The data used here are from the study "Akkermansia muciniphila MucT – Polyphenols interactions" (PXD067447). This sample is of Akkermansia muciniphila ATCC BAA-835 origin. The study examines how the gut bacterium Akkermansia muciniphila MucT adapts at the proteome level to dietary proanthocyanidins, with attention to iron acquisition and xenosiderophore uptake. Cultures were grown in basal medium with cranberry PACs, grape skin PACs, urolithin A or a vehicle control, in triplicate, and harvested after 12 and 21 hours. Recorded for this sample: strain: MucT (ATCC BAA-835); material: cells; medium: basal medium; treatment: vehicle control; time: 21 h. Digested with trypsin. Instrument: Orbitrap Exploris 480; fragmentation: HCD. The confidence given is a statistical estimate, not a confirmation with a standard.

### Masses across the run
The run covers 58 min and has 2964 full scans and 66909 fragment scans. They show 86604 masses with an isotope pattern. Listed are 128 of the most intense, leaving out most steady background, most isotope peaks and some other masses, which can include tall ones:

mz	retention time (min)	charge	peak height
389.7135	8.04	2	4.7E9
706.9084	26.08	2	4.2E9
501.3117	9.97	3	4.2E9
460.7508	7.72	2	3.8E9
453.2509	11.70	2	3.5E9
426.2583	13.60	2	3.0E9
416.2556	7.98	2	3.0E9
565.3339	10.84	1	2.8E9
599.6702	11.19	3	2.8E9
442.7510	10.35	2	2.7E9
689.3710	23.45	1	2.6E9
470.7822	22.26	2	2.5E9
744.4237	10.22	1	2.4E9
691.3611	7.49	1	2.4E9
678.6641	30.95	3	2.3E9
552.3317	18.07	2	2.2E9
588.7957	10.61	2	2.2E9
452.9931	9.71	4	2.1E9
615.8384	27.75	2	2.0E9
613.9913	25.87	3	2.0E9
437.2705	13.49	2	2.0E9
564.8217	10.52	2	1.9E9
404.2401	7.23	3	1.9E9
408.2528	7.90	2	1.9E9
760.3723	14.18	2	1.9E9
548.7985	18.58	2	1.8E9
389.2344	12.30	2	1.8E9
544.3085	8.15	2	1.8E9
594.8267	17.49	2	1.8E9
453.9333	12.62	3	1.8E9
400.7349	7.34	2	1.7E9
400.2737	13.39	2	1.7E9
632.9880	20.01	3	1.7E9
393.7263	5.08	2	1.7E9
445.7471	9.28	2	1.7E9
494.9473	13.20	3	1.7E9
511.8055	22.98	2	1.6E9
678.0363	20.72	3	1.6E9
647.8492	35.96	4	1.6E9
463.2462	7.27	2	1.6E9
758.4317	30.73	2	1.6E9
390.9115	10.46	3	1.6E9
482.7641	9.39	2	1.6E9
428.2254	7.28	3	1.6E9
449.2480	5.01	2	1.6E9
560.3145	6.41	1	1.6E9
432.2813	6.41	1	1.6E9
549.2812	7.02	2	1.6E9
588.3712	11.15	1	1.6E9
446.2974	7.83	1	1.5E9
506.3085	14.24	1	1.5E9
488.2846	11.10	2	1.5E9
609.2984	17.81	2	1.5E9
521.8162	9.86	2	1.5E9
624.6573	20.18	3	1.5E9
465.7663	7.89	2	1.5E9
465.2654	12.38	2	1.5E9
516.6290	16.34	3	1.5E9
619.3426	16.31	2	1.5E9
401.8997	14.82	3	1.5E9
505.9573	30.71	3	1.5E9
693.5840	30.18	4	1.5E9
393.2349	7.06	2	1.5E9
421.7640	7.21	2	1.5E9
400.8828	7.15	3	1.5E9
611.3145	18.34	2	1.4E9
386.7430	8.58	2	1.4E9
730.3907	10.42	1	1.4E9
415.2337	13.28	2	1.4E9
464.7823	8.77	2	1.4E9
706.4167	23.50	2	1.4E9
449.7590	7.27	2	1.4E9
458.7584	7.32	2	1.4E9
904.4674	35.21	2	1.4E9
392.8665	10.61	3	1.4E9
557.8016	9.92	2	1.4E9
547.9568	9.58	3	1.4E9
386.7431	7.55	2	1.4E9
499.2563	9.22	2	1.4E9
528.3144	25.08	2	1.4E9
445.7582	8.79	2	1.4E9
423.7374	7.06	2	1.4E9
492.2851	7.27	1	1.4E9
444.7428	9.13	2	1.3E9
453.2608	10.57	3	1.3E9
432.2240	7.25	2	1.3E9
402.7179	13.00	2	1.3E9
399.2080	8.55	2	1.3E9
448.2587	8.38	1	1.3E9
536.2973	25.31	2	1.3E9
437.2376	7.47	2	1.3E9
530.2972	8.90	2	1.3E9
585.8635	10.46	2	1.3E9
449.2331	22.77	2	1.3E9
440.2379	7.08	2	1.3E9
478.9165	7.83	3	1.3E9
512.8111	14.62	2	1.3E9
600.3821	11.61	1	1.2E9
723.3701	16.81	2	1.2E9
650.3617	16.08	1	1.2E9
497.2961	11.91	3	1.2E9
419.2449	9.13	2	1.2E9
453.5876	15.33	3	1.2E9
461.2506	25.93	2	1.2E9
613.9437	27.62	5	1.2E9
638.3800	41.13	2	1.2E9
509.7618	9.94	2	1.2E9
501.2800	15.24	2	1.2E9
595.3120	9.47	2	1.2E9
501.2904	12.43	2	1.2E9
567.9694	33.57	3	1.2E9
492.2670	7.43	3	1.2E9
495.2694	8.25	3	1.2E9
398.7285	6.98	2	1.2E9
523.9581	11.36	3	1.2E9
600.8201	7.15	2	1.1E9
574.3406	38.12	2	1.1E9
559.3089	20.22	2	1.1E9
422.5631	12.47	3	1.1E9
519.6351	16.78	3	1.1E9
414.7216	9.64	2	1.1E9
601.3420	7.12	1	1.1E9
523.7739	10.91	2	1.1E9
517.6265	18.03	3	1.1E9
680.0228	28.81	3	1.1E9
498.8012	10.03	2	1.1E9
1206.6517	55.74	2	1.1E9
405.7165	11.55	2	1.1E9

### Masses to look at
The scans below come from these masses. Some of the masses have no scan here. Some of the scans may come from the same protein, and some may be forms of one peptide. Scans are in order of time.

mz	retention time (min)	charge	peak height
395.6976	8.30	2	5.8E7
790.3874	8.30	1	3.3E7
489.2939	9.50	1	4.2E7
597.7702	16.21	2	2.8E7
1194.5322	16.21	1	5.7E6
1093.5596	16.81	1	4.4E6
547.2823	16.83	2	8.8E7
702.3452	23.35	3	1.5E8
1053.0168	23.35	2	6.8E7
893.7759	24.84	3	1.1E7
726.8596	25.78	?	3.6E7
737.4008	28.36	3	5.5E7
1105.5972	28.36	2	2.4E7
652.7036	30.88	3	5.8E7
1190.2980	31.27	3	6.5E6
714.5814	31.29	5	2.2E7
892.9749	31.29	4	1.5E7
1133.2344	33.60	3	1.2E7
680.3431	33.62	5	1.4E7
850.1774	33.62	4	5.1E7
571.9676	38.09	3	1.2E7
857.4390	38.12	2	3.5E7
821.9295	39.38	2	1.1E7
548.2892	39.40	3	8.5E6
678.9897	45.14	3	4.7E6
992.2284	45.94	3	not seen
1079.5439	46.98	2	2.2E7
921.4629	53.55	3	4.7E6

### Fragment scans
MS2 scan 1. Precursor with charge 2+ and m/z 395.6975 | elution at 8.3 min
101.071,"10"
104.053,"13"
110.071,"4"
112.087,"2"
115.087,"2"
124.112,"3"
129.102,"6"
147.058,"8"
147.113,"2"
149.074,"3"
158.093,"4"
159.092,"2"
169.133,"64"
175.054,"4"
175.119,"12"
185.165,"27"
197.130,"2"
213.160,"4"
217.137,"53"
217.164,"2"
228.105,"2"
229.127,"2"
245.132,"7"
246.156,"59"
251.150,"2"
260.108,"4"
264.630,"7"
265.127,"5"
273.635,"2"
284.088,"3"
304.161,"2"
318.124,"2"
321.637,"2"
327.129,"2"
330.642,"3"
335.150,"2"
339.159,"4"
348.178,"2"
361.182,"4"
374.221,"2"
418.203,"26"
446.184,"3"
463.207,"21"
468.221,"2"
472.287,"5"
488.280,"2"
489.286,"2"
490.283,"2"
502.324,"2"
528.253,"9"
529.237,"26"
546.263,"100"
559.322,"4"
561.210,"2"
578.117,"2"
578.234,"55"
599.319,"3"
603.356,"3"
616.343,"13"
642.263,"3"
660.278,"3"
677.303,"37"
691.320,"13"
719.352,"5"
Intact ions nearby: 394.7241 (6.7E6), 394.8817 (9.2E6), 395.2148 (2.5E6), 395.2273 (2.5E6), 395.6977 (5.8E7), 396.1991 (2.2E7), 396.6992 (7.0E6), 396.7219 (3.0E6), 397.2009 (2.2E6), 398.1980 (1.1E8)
Explained peaks:
mz,ion
101.07,imm Q
104.05,imm M
112.09,imm R-NH3
158.09,y1-NH3
175.12,y1
217.14,a2
229.13,y2-NH3
245.13,b2
246.16,y2
260.11,internal MQ
264.63,y5-H2O²⁺
273.64,y5²⁺
330.64,y6-NH3²⁺
339.16,y6²⁺
361.18,y3
418.20,y4
528.25,y5-H2O
529.24,y5-NH3
546.26,y5
660.28,y6-NH3
677.30,y6
Match: LMQGDAR
Confidence in the match: high

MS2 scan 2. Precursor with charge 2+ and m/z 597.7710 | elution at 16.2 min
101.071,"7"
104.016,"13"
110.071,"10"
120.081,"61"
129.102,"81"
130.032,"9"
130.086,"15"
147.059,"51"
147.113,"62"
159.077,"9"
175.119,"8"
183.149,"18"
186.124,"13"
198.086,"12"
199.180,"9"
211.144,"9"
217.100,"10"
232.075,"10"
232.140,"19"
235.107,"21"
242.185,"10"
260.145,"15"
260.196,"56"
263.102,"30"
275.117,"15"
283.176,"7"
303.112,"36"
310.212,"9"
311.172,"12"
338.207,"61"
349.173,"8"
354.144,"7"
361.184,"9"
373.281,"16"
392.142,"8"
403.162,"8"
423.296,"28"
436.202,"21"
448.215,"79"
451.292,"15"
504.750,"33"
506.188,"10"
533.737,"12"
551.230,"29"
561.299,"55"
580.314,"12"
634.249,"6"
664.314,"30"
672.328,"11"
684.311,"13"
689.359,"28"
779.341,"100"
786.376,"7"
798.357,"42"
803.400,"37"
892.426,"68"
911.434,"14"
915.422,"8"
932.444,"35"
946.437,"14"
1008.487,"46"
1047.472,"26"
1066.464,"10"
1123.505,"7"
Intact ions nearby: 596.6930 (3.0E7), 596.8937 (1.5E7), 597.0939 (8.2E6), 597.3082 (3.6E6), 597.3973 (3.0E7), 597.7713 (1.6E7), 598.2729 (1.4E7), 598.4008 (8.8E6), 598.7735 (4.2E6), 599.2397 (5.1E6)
Explained peaks:
mz,ion
101.07,imm Q
120.08,imm F
175.12,y1
232.14,y2
235.11,a2
263.10,b2
361.18,y3
392.14,b3
448.22,y4
506.19,b4
561.30,y5
634.25,b5
672.33,y6-NH3
689.36,y6
786.38,y7-NH3
803.40,y7
915.42,y8-NH3
932.44,y8
1047.47,y9
Match: FDENQISEGR
Confidence in the match: high
Likely interfering peptide: GKPLNSFGMSR (2+, m/z 597.30): b2 186.12, b3 283.18, y6 684.31, y7 798.36, y8 911.43, y9 1008.49

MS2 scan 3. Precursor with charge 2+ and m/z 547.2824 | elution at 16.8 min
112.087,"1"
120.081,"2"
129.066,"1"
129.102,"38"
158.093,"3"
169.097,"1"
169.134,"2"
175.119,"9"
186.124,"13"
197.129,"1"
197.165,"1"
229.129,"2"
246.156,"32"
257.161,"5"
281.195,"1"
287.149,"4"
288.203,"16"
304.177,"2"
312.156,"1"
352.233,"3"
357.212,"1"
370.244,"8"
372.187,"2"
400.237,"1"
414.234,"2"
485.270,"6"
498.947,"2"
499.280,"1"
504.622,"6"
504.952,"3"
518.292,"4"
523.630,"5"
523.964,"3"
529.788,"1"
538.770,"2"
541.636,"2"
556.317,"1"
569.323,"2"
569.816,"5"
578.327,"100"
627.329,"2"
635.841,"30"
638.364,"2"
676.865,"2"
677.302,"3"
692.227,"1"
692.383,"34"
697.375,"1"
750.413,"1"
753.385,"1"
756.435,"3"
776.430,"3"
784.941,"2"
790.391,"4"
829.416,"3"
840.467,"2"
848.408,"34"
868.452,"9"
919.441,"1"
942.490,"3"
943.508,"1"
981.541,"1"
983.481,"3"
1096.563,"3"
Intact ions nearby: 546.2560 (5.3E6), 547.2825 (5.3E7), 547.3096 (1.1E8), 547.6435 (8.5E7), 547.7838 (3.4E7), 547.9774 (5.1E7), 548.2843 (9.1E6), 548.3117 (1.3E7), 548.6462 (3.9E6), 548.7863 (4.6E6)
Compared with scan 1, the neutral mass is about 303.17 Da heavier. Recurring here: scan 1's y1, y2 and y6.
Explained peaks:
mz,ion
112.09,imm R-NH3
120.08,imm F
158.09,y1-NH3
175.12,y1
229.13,y2-NH3
246.16,y2
287.15,b2-NH3
304.18,b2
400.24,b3-NH3
538.77,parent-NH3²⁺
677.30,y6
790.39,y7
848.41,b7
919.44,b8
Match: FRLMQGDAR
Confidence in the match: high
Likely interfering peptide: AGKIDPVIGRDTEIR (3+, m/z 547.31): b2 129.07, b3 257.16, y2 288.20, b4 370.24, b5 485.27, y4 518.29

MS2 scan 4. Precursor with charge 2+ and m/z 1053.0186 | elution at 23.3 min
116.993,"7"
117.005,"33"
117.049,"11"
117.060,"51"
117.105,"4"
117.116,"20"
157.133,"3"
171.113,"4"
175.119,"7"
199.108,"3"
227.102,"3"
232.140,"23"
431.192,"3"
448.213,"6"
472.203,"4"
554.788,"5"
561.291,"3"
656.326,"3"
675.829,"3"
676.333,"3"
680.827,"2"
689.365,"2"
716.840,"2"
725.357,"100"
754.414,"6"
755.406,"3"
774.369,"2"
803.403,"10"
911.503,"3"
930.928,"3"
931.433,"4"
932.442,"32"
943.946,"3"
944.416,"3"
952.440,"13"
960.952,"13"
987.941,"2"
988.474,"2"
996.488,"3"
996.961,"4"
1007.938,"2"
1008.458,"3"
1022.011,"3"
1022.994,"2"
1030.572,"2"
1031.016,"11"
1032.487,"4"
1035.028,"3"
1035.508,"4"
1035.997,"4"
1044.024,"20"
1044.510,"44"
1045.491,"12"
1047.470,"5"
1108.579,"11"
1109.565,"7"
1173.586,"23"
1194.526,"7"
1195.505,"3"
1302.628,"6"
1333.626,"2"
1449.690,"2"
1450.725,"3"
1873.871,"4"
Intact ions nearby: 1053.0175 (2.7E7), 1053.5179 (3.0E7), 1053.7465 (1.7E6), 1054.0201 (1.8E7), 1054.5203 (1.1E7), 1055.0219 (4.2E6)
Compared with scan 2, the neutral mass is about 910.50 Da heavier. Shared peaks include scan 2's y1, y2, y4, y5, y6, y7, y8 and y9. Shifted by that mass: that scan's b2 to 1173.59 (b11 here), b3 to 1302.63 (b12 here).
Explained peaks:
mz,ion
157.13,a2
171.11,internal PT-CO
175.12,y1
199.11,internal PT
232.14,y2
431.19,y4-NH3
448.21,y4
472.20,internal PTGTD
561.29,y5
656.33,b7
675.83,y11²⁺
676.33,y11²⁺ M+1
689.37,y6
716.84,y12-NH3²⁺
725.36,y12²⁺
755.41,b8
774.37,y13-NH3²⁺
803.40,y7
911.50,b9
932.44,y8
952.44,y17-NH3²⁺
960.95,y17²⁺
996.49,y18²⁺
1044.02,parent-H2O²⁺
1044.51,parent-NH3²⁺
1047.47,y9
1173.59,b11
1194.53,y10
1302.63,b12
1333.63,y11-NH3
1449.69,y12
1873.87,b17
Match: IAPTGTDVRFDENQISEGR
Confidence in the match: high

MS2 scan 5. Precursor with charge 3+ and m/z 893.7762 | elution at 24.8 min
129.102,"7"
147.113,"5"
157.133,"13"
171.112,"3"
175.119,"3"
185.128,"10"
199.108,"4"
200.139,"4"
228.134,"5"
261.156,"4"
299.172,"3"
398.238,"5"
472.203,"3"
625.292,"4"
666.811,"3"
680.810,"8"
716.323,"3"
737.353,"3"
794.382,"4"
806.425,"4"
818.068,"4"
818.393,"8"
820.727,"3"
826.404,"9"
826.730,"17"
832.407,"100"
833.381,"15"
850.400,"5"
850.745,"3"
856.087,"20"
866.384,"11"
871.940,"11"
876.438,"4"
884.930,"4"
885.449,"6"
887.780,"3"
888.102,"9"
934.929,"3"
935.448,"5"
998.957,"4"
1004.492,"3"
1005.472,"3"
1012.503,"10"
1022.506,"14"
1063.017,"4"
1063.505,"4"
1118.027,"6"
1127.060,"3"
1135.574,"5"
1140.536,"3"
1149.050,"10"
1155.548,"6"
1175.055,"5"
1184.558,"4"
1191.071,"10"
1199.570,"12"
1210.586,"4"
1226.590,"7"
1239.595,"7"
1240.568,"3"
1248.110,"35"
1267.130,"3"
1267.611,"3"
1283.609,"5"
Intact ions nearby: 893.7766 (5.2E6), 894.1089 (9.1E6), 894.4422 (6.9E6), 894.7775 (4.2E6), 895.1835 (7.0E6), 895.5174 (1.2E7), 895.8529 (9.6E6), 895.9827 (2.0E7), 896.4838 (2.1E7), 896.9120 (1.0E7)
Against scan 4, this peptide measures about 574.28 Da heavier. Moved by the same mass, divided by the ion's charge: that scan's y2 to 806.43 (y7 here), y4 to 1022.51 (y9 here), y5 to 1135.57 (y10 here), y12²⁺ to 1012.50 (y17²⁺ here), y17²⁺ to 1248.11 (y22²⁺ here).
Explained peaks:
mz,ion
129.10,y1-H2O
147.11,y1
157.13,a2
185.13,b2
261.16,y2
472.20,internal PTGTD
806.43,y7
832.41,y22³⁺
856.09,y23³⁺
884.93,y15²⁺
887.78,parent-H2O³⁺
888.10,parent-NH3³⁺
1004.49,y9-H2O
1005.47,y9-NH3
1012.50,y17²⁺
1022.51,y9
1135.57,y10
1140.54,y20-NH3²⁺
1149.05,y20²⁺
1191.07,y21-NH3²⁺
1199.57,y21²⁺
1239.60,y22-NH3²⁺
1248.11,y22²⁺
1267.13,b23²⁺
1283.61,y23²⁺
Match: IAPTGTDVRFDENQISEGRNFANK
Confidence in the match: fairly high

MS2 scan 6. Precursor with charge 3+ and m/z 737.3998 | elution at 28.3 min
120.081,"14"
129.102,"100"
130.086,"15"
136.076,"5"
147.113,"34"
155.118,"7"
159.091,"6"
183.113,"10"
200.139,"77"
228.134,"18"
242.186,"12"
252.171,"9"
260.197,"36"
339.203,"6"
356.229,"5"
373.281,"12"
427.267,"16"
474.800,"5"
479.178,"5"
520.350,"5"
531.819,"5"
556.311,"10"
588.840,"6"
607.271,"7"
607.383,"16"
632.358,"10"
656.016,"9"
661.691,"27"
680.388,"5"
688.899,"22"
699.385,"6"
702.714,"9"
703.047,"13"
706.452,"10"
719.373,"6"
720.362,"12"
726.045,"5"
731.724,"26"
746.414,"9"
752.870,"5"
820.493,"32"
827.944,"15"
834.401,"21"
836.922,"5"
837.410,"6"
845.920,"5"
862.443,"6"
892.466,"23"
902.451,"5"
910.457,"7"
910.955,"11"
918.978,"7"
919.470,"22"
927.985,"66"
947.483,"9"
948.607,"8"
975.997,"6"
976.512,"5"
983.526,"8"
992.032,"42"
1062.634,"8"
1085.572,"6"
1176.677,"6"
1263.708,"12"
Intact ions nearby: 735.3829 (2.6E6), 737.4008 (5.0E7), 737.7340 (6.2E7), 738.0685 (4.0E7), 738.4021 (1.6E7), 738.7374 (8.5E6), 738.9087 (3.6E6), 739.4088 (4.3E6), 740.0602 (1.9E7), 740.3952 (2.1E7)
Explained peaks:
mz,ion
120.08,imm F
129.10,y1-H2O
130.09,y1-NH3
136.08,imm Y
147.11,y1
200.14,a2
228.13,b2
242.19,y2-H2O
260.20,y2
339.20,b3-NH3
356.23,b3
373.28,y3
427.27,b4
474.80,y8²⁺
479.18,internal AEYD
520.35,y4
531.82,y9²⁺
556.31,b5
588.84,y10²⁺
607.38,y5
632.36,y11²⁺
661.69,y17³⁺
680.39,y12-NH3²⁺
688.90,y12²⁺
699.39,y18³⁺
706.45,y6
719.37,b6
731.72,parent-NH3³⁺
746.41,y13²⁺
752.87,b13²⁺
820.49,y7
827.94,y14²⁺
834.40,b7
836.92,b15-H2O²⁺
837.41,b15-NH3²⁺
845.92,b15²⁺
892.47,y15²⁺
910.46,b16-H2O²⁺
910.96,b16-H2O²⁺ M+1
918.98,y16-H2O²⁺
927.99,y16²⁺
947.48,b8
976.00,b17²⁺
983.53,y17-NH3²⁺
992.03,y17²⁺
1062.63,y9
1176.68,y10
1263.71,y11
Match: NLKAEYDLSNNKNVSFILK
Confidence in the match: high

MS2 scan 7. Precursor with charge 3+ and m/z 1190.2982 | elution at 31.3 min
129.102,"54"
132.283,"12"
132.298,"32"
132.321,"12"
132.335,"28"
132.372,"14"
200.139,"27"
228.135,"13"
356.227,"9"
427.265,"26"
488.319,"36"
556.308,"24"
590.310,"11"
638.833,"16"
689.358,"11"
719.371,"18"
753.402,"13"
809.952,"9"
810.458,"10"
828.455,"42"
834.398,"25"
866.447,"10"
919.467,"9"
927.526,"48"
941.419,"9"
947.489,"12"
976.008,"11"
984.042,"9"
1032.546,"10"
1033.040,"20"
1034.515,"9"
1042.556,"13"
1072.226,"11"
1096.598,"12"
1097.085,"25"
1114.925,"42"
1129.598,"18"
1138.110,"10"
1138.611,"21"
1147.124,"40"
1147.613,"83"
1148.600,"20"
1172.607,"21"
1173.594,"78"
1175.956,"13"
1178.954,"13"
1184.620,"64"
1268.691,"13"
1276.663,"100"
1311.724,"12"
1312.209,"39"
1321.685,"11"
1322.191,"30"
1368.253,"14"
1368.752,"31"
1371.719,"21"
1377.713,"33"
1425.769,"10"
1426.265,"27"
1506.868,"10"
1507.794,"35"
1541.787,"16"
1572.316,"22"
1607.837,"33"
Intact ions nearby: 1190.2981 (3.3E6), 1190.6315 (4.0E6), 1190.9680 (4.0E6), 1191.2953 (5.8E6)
Against scan 6, this peptide measures about 1358.70 Da heavier. Recurring here: scan 6's b2, b3, b4, b5, b6, b7, b8 and b17²⁺. Moved by the same mass, divided by the ion's charge: scan 6's y11²⁺ to 1311.72 (y23²⁺ here), y12²⁺ to 1368.25 (y24²⁺ here), y13²⁺ to 1425.77 (y25²⁺ here).
Explained peaks:
mz,ion
200.14,a2
228.14,b2
356.23,b3
427.27,b4
488.32,y4
556.31,b5
590.31,y10²⁺
638.83,y11²⁺
689.36,y12²⁺
719.37,b6
753.40,y13²⁺
809.95,y14²⁺
810.46,y7-H2O
828.46,y7
834.40,b7
919.47,b16²⁺
927.53,y8
947.49,b8
976.01,b17²⁺
1032.55,b18²⁺
1033.04,b18²⁺ M+1
1034.52,b9
1042.56,y9
1096.60,b19²⁺
1138.11,b20-H2O²⁺
1138.61,b20-NH3²⁺
1147.12,b20²⁺
1184.62,parent-NH3³⁺
1276.66,y11
1311.72,y23²⁺
1321.69,b23²⁺
1322.19,b23²⁺ M+1
1368.25,y24²⁺
1368.75,y24²⁺ M+1
1377.71,y12
1425.77,y25²⁺
1426.27,y25²⁺ M+1
Match: NLKAEYDLSNNKNVSFILKTPHDVPQDILSR
Confidence in the match: high

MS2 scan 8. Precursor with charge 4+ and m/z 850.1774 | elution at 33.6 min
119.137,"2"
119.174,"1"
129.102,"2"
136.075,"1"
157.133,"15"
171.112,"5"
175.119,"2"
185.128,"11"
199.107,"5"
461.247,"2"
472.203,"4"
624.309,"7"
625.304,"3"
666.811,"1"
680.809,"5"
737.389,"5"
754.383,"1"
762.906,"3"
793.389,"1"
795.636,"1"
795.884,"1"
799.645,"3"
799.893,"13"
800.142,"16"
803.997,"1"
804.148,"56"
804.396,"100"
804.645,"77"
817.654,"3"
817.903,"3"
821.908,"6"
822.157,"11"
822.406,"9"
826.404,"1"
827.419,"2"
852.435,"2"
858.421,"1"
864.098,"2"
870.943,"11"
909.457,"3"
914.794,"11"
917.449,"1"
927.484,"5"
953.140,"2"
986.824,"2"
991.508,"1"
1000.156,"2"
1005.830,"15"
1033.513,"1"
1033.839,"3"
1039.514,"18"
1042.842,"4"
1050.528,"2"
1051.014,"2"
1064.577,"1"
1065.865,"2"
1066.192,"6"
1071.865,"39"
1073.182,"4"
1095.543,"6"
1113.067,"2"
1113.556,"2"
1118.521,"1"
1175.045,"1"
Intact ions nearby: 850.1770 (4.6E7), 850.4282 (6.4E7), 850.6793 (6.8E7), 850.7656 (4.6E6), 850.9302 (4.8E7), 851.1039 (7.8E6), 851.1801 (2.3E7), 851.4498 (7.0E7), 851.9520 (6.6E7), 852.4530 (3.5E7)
Relative to scan 5, the neutral mass is about 718.37 Da heavier. Recurring here: scan 5's b2. Shifted by that mass, divided by the ion's charge: scan 5's y22³⁺ to 1071.87 (y28³⁺ here), y23³⁺ to 1095.54 (y29³⁺ here).
Explained peaks:
mz,ion
136.08,imm Y
157.13,a2
175.12,y1
185.13,b2
461.25,y4
472.20,internal PTGTD
624.31,y5
737.39,y6
754.38,y13-NH3²⁺
762.91,y13²⁺
804.15,y28⁴⁺
804.40,y28⁴⁺ M+1
804.65,y28⁴⁺ M+2
821.91,y29⁴⁺
822.16,y29⁴⁺ M+1
822.41,y29⁴⁺ M+2
827.42,y14²⁺
870.94,y15²⁺
914.79,y23³⁺
927.48,y16²⁺
953.14,y24³⁺
986.82,y25³⁺
991.51,y17²⁺
1005.83,y26³⁺
1039.51,y27³⁺
1071.87,y28³⁺
1095.54,y29³⁺
1113.07,y19²⁺
Match: IAPTGTDVRFDENQISEGRNFANKLYNATR
Confidence in the match: high

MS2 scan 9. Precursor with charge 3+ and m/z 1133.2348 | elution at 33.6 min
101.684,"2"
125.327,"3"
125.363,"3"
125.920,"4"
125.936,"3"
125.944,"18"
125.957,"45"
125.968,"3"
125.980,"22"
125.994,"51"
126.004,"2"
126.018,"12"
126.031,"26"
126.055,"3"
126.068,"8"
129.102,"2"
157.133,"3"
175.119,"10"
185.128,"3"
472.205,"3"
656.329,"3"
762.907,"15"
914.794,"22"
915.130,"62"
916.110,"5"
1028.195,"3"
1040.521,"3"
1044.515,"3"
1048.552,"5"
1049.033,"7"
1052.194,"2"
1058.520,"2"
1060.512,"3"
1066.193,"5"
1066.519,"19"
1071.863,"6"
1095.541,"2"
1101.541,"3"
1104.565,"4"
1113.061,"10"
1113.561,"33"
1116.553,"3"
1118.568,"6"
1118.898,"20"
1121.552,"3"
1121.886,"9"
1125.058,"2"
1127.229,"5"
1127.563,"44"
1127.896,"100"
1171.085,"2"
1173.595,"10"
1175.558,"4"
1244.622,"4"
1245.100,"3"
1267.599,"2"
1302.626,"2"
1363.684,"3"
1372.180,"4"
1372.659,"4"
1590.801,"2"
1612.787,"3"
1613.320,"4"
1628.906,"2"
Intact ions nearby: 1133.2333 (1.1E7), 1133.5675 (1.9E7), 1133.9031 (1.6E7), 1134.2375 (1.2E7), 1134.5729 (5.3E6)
The same neutral mass as scan 8, at another charge and at about the same time. Recurring here: scan 8's b2, y1, y13²⁺, y19²⁺, y28³⁺ and y29³⁺.
Explained peaks:
mz,ion
157.13,a2
175.12,y1
185.13,b2
656.33,b7
762.91,y13²⁺
1048.55,y18²⁺
1071.86,y28³⁺
1095.54,y29³⁺
1104.57,y19-NH3²⁺
1113.06,y19²⁺
1127.23,parent-H2O³⁺
1127.56,parent-NH3³⁺
1127.90,parent-NH3³⁺ M+1
1173.60,b11
1302.63,b12
Match: IAPTGTDVRFDENQISEGRNFANKLYNATR
Confidence in the match: low

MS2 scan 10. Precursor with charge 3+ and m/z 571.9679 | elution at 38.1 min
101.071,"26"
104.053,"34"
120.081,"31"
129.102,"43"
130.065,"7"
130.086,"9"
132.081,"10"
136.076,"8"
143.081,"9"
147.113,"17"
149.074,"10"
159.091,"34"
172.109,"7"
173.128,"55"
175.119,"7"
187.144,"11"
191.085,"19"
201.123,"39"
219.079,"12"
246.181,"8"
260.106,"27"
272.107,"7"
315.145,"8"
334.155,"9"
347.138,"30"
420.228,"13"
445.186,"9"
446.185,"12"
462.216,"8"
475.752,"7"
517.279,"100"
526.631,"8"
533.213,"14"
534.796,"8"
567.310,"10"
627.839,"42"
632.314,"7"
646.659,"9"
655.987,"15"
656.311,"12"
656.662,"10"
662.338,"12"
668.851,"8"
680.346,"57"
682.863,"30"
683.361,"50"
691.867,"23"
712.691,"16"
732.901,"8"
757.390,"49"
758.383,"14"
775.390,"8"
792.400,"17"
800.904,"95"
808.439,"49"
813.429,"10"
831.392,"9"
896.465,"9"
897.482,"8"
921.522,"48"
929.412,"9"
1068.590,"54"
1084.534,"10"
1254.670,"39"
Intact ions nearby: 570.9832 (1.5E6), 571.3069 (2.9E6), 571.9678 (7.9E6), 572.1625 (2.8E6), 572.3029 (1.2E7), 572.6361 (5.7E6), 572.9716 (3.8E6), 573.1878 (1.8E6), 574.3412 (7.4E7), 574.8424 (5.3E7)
Explained peaks:
mz,ion
101.07,imm Q
104.05,imm M
120.08,imm F
129.10,y1-H2O
130.09,y1-NH3
136.08,imm Y
147.11,y1
159.09,imm W
173.13,a2
191.09,internal SM-CO
201.12,b2
219.08,internal SM
246.18,y2
260.11,internal MQ
272.11,internal PC[Propionamide]
315.15,internal QW
334.16,internal WF
347.14,internal SMQ
420.23,y3
446.19,internal MQW
462.22,internal QWF
517.28,y4
534.80,y8²⁺
627.84,y9²⁺
680.35,y5
683.36,y10-NH3²⁺
691.87,y10²⁺
757.39,y11²⁺
775.39,b12-H2O²⁺
800.90,y12²⁺
808.44,y6
921.52,y7
1068.59,y8
1254.67,y9
Match: LSMQWFLKYPC[Propionamide]VK
Confidence in the match: fairly high

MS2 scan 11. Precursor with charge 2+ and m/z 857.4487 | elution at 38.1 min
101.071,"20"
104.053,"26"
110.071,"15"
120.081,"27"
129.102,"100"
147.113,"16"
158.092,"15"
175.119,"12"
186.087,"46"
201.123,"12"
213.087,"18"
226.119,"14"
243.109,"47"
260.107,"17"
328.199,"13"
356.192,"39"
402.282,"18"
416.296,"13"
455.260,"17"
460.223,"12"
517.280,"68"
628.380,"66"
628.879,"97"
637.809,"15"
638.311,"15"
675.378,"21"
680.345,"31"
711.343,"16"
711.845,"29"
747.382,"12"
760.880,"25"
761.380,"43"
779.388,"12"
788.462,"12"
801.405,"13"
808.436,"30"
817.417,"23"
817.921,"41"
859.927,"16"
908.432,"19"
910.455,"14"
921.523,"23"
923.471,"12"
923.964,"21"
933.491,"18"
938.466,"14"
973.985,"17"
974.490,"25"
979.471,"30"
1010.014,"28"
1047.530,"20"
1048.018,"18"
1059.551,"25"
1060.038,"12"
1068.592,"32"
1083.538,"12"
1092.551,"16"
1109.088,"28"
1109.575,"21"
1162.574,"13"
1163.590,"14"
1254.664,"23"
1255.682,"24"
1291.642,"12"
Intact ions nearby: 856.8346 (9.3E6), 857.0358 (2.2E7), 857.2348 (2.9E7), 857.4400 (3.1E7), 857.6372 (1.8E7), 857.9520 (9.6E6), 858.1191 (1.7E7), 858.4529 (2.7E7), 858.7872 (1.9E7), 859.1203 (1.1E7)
Same neutral mass as scan 10, in a different charge state and at about the same time. Recurring here: scan 10's b2, y1, y4, y5, y6, y7, y8 and y9.
Explained peaks:
mz,ion
101.07,imm Q
104.05,imm M
120.08,imm F
129.10,y1-H2O
147.11,y1
201.12,b2
460.22,b4
517.28,y4
680.35,y5
808.44,y6
921.52,y7
1068.59,y8
1254.66,y9
Match: LSMQWFLKYPC[Propionamide]VK
Confidence in the match: medium

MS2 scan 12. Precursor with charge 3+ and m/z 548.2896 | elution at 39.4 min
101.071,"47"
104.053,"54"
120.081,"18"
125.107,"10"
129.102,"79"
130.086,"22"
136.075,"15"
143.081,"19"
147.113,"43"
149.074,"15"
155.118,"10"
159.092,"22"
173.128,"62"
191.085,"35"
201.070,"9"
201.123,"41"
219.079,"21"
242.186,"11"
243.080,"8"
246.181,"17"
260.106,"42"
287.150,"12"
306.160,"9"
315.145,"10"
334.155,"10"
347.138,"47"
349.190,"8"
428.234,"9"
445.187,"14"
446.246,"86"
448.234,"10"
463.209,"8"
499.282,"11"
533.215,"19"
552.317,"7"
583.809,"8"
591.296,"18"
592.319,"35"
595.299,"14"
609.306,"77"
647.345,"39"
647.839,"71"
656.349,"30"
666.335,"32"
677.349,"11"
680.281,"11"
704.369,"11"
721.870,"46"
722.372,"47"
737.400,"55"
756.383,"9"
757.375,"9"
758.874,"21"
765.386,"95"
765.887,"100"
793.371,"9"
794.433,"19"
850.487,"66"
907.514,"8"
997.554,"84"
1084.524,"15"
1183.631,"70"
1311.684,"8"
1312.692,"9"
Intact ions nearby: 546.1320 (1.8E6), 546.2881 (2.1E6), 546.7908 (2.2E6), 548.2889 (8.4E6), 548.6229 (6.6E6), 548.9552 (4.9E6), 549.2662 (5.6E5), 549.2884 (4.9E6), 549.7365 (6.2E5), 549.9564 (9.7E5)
Against scan 10, this peptide measures about 71.03 Da lighter. Recurring here: that scan's b2, y1 and y2. Moved by the same mass: that scan's y3 to 349.19, y4 to 446.25, y5 to 609.31, y6 to 737.40, y7 to 850.49.
Explained peaks:
mz,ion
101.07,imm Q
104.05,imm M
120.08,imm F
129.10,y1-H2O
130.09,y1-NH3
136.08,imm Y
147.11,y1
159.09,imm W
173.13,a2
191.09,internal SM-CO
201.07,internal PC
201.12,b2
219.08,internal SM
242.19,internal LK
246.18,y2
260.11,internal MQ
287.15,internal QW-CO
306.16,internal WF-CO
315.15,internal QW
334.16,internal WF
347.14,internal SMQ
349.19,y3
428.23,y4-H2O
446.25,y4
499.28,y8²⁺
533.22,internal SMQW
552.32,internal FLKY
583.81,y9-NH3²⁺
592.32,y9²⁺
609.31,y5
647.84,b10²⁺
656.35,y10²⁺
721.87,y11²⁺
722.37,y11²⁺ M+1
737.40,y6
756.38,y12-H2O²⁺
765.39,y12²⁺
765.89,y12²⁺ M+1
793.37,b6
850.49,y7
997.55,y8
1183.63,y9
1311.68,y10
1312.69,y10 M+1
Match: LSMQWFLKYPCVK
Confidence in the match: high

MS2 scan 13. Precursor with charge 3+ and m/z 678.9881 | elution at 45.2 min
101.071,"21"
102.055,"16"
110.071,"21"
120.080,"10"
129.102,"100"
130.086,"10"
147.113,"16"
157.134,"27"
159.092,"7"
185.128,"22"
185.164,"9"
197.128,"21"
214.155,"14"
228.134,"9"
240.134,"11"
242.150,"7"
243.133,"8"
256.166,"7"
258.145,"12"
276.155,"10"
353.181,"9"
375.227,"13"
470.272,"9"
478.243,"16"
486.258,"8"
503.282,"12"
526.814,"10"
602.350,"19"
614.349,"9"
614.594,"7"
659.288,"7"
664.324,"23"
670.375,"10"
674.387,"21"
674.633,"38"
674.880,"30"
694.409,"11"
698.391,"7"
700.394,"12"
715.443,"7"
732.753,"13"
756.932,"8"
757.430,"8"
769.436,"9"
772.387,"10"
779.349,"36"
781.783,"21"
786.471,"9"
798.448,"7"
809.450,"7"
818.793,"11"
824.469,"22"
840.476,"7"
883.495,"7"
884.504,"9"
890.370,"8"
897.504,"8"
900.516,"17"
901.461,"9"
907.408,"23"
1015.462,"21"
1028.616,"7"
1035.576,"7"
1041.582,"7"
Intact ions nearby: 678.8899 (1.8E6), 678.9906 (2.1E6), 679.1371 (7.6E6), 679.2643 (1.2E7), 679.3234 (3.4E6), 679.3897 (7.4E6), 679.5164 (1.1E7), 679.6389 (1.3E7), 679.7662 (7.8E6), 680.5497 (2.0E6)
Explained peaks:
mz,ion
101.07,imm Q
102.06,imm E
110.07,imm H
159.09,imm W
478.24,y4
659.29,b5
664.32,y5
779.35,y6
907.41,y7
1015.46,b8
Match: TYAHWLENIQDWCISR
Confidence in the match: fairly high

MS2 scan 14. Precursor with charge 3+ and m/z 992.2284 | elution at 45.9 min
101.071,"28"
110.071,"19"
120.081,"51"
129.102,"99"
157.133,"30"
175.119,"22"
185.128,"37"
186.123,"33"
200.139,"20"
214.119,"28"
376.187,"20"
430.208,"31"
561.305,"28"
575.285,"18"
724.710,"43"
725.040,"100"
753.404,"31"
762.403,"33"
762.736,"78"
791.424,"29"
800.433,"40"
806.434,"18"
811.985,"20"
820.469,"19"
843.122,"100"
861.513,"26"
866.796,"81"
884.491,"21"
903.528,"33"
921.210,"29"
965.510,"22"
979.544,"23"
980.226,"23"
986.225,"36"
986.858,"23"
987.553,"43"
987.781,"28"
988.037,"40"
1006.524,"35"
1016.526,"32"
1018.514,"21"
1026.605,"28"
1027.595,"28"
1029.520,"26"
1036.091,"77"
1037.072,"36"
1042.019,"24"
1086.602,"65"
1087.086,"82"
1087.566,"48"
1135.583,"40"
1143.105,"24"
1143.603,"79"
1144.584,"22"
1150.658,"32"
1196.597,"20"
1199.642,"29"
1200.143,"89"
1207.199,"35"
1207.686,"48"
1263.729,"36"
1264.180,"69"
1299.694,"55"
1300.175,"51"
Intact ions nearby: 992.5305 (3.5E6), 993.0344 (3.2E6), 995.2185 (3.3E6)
Explained peaks:
mz,ion
101.07,imm Q
110.07,imm H
120.08,imm F
129.10,y1-H2O
186.12,a2
200.14,y2-H2O
214.12,b2
430.21,b4-H2O
561.31,b5
811.99,y15²⁺
861.51,y16²⁺
903.53,b8
986.23,parent-NH3³⁺
987.55,y18²⁺
1036.09,y19²⁺
1086.60,y20²⁺
1150.66,y21²⁺
1207.20,y22²⁺
1263.73,y23²⁺
Match: NVSFILKTPHDVPQDILSRLAILANAK at M+1
Confidence in the match: fairly high

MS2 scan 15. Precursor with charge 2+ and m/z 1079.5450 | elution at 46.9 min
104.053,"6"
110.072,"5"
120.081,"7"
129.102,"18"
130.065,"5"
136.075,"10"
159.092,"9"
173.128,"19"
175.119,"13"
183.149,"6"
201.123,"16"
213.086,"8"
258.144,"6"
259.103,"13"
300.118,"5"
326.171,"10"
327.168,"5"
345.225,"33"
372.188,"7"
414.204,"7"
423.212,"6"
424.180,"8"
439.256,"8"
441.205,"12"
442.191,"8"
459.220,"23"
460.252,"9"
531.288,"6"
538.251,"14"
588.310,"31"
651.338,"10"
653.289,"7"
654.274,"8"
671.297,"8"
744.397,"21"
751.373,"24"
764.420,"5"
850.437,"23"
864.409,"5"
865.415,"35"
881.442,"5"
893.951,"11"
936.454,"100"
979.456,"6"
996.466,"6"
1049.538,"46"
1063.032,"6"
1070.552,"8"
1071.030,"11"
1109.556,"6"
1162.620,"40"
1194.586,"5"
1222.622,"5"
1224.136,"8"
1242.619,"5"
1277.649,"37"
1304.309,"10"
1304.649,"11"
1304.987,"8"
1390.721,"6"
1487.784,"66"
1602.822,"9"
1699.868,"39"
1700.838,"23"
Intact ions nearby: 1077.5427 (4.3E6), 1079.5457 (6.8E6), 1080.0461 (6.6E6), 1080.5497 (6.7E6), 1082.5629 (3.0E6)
Explained peaks:
mz,ion
136.08,imm Y
173.13,a2
175.12,y1
201.12,b2
213.09,internal PD
258.14,b3
259.10,internal GNS
300.12,internal SPD
326.17,internal DPL
345.23,y3
372.19,b4
439.26,internal PLDL
441.21,b5-H2O
442.19,b5-NH3
459.22,b5
460.25,y4
531.29,y5
538.25,internal PDPLD
588.31,y6
651.34,internal PDPLDL
653.29,b7-H2O
654.27,b7-NH3
671.30,b7
744.40,y14²⁺
751.37,y7
850.44,y16²⁺
864.41,b9-NH3
865.42,y8
881.44,b9
893.95,y17²⁺
936.45,y9
996.47,b10
1049.54,y10
1071.03,parent-NH3²⁺
1109.56,b11
1162.62,y11
1222.62,b12
1277.65,y12
1390.72,y13
1487.78,y14
1602.82,y15
1699.87,y16
Match: SLGNSPDPLDLIANYGADGLR
Confidence in the match: high

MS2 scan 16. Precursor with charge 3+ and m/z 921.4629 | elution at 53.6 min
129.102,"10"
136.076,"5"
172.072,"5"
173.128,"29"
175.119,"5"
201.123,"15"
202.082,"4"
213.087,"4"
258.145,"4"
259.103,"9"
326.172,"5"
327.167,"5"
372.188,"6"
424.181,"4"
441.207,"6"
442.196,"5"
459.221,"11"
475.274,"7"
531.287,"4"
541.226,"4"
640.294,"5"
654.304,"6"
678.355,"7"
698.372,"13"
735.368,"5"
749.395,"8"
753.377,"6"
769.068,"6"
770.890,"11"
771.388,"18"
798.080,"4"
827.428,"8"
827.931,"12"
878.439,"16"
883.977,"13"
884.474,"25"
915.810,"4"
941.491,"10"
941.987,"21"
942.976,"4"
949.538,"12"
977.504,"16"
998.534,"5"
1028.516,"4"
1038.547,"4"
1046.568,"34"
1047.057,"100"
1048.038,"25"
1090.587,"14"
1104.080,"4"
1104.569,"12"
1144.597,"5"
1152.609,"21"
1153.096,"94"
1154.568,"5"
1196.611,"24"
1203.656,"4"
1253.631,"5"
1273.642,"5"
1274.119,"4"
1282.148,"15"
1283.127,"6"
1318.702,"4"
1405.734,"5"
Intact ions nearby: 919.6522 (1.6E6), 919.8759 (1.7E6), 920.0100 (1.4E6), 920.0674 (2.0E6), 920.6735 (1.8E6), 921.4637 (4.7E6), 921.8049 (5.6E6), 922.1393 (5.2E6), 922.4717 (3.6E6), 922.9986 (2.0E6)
Against scan 15, the neutral mass is about 604.29 Da heavier. Shared peaks include that scan's b2, b3, b4, b5 and y1. Shifted by that mass: that scan's y3 to 949.54 (y8 here).
Explained peaks:
mz,ion
136.08,imm Y
173.13,a2
175.12,y1
201.12,b2
258.15,b3
259.10,internal GNS
326.17,internal DPL
372.19,b4
441.21,b5-H2O
442.20,b5-NH3
459.22,b5
475.27,y8²⁺
678.36,y12²⁺
735.37,y13²⁺
770.89,y14²⁺
771.39,y14²⁺ M+1
827.43,y15²⁺
827.93,y15²⁺ M+1
883.98,y16²⁺
884.47,y16²⁺ M+1
915.81,parent-NH3³⁺
941.49,y17²⁺
941.99,y17²⁺ M+1
949.54,y8
1046.57,y19²⁺
1104.08,y20²⁺
1152.61,y21²⁺
Match: SLGNSPDPLDLIANYGADGLRFGLMR
Confidence in the match: fairly high

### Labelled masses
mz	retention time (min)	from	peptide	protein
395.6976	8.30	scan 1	LMQGDAR	valS
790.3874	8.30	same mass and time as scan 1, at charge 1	LMQGDAR	valS
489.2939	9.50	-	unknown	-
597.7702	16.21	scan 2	FDENQISEGR	valS
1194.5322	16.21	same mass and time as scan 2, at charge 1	FDENQISEGR	valS
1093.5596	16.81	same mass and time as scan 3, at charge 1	FRLMQGDAR	valS
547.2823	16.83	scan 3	FRLMQGDAR	valS
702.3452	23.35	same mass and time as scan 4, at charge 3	IAPTGTDVRFDENQISEGR	valS
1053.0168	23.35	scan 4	IAPTGTDVRFDENQISEGR	valS
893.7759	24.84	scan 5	IAPTGTDVRFDENQISEGRNFANK	valS
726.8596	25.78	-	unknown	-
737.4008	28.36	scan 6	NLKAEYDLSNNKNVSFILK	valS
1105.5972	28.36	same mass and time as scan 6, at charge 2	NLKAEYDLSNNKNVSFILK	valS
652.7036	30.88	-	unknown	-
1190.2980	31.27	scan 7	NLKAEYDLSNNKNVSFILKTPHDVPQDILSR	valS
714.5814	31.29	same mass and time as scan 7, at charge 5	NLKAEYDLSNNKNVSFILKTPHDVPQDILSR	valS
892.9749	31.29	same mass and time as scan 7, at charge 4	NLKAEYDLSNNKNVSFILKTPHDVPQDILSR	valS
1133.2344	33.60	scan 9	IAPTGTDVRFDENQISEGRNFANKLYNATR (uncertain)	valS, if the peptide is right
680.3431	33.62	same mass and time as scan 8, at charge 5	IAPTGTDVRFDENQISEGRNFANKLYNATR	valS
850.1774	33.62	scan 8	IAPTGTDVRFDENQISEGRNFANKLYNATR	valS
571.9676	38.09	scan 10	LSMQWFLKYPC[Propionamide]VK	valS
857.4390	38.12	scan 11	LSMQWFLKYPC[Propionamide]VK (uncertain)	valS, if the peptide is right
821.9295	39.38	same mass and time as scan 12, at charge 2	LSMQWFLKYPCVK	valS
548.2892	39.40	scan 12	LSMQWFLKYPCVK	valS
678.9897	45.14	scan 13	TYAHWLENIQDWCISR	valS
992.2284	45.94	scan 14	NVSFILKTPHDVPQDILSRLAILANAK at M+1	valS
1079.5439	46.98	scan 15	SLGNSPDPLDLIANYGADGLR	valS
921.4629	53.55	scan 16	SLGNSPDPLDLIANYGADGLRFGLMR	valS

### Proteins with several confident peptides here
- Scans 1, 2, 3, 4, 5, 6, 7, 8, 10, 12, 13, 14, 15 and 16: 13 peptides of Valine--tRNA ligase (valS, B2UMS7). These scans cover residues 358-370, 391-406, 537-601 and 754-792 of its 890 residues. Scans 9 and 11 may belong here too.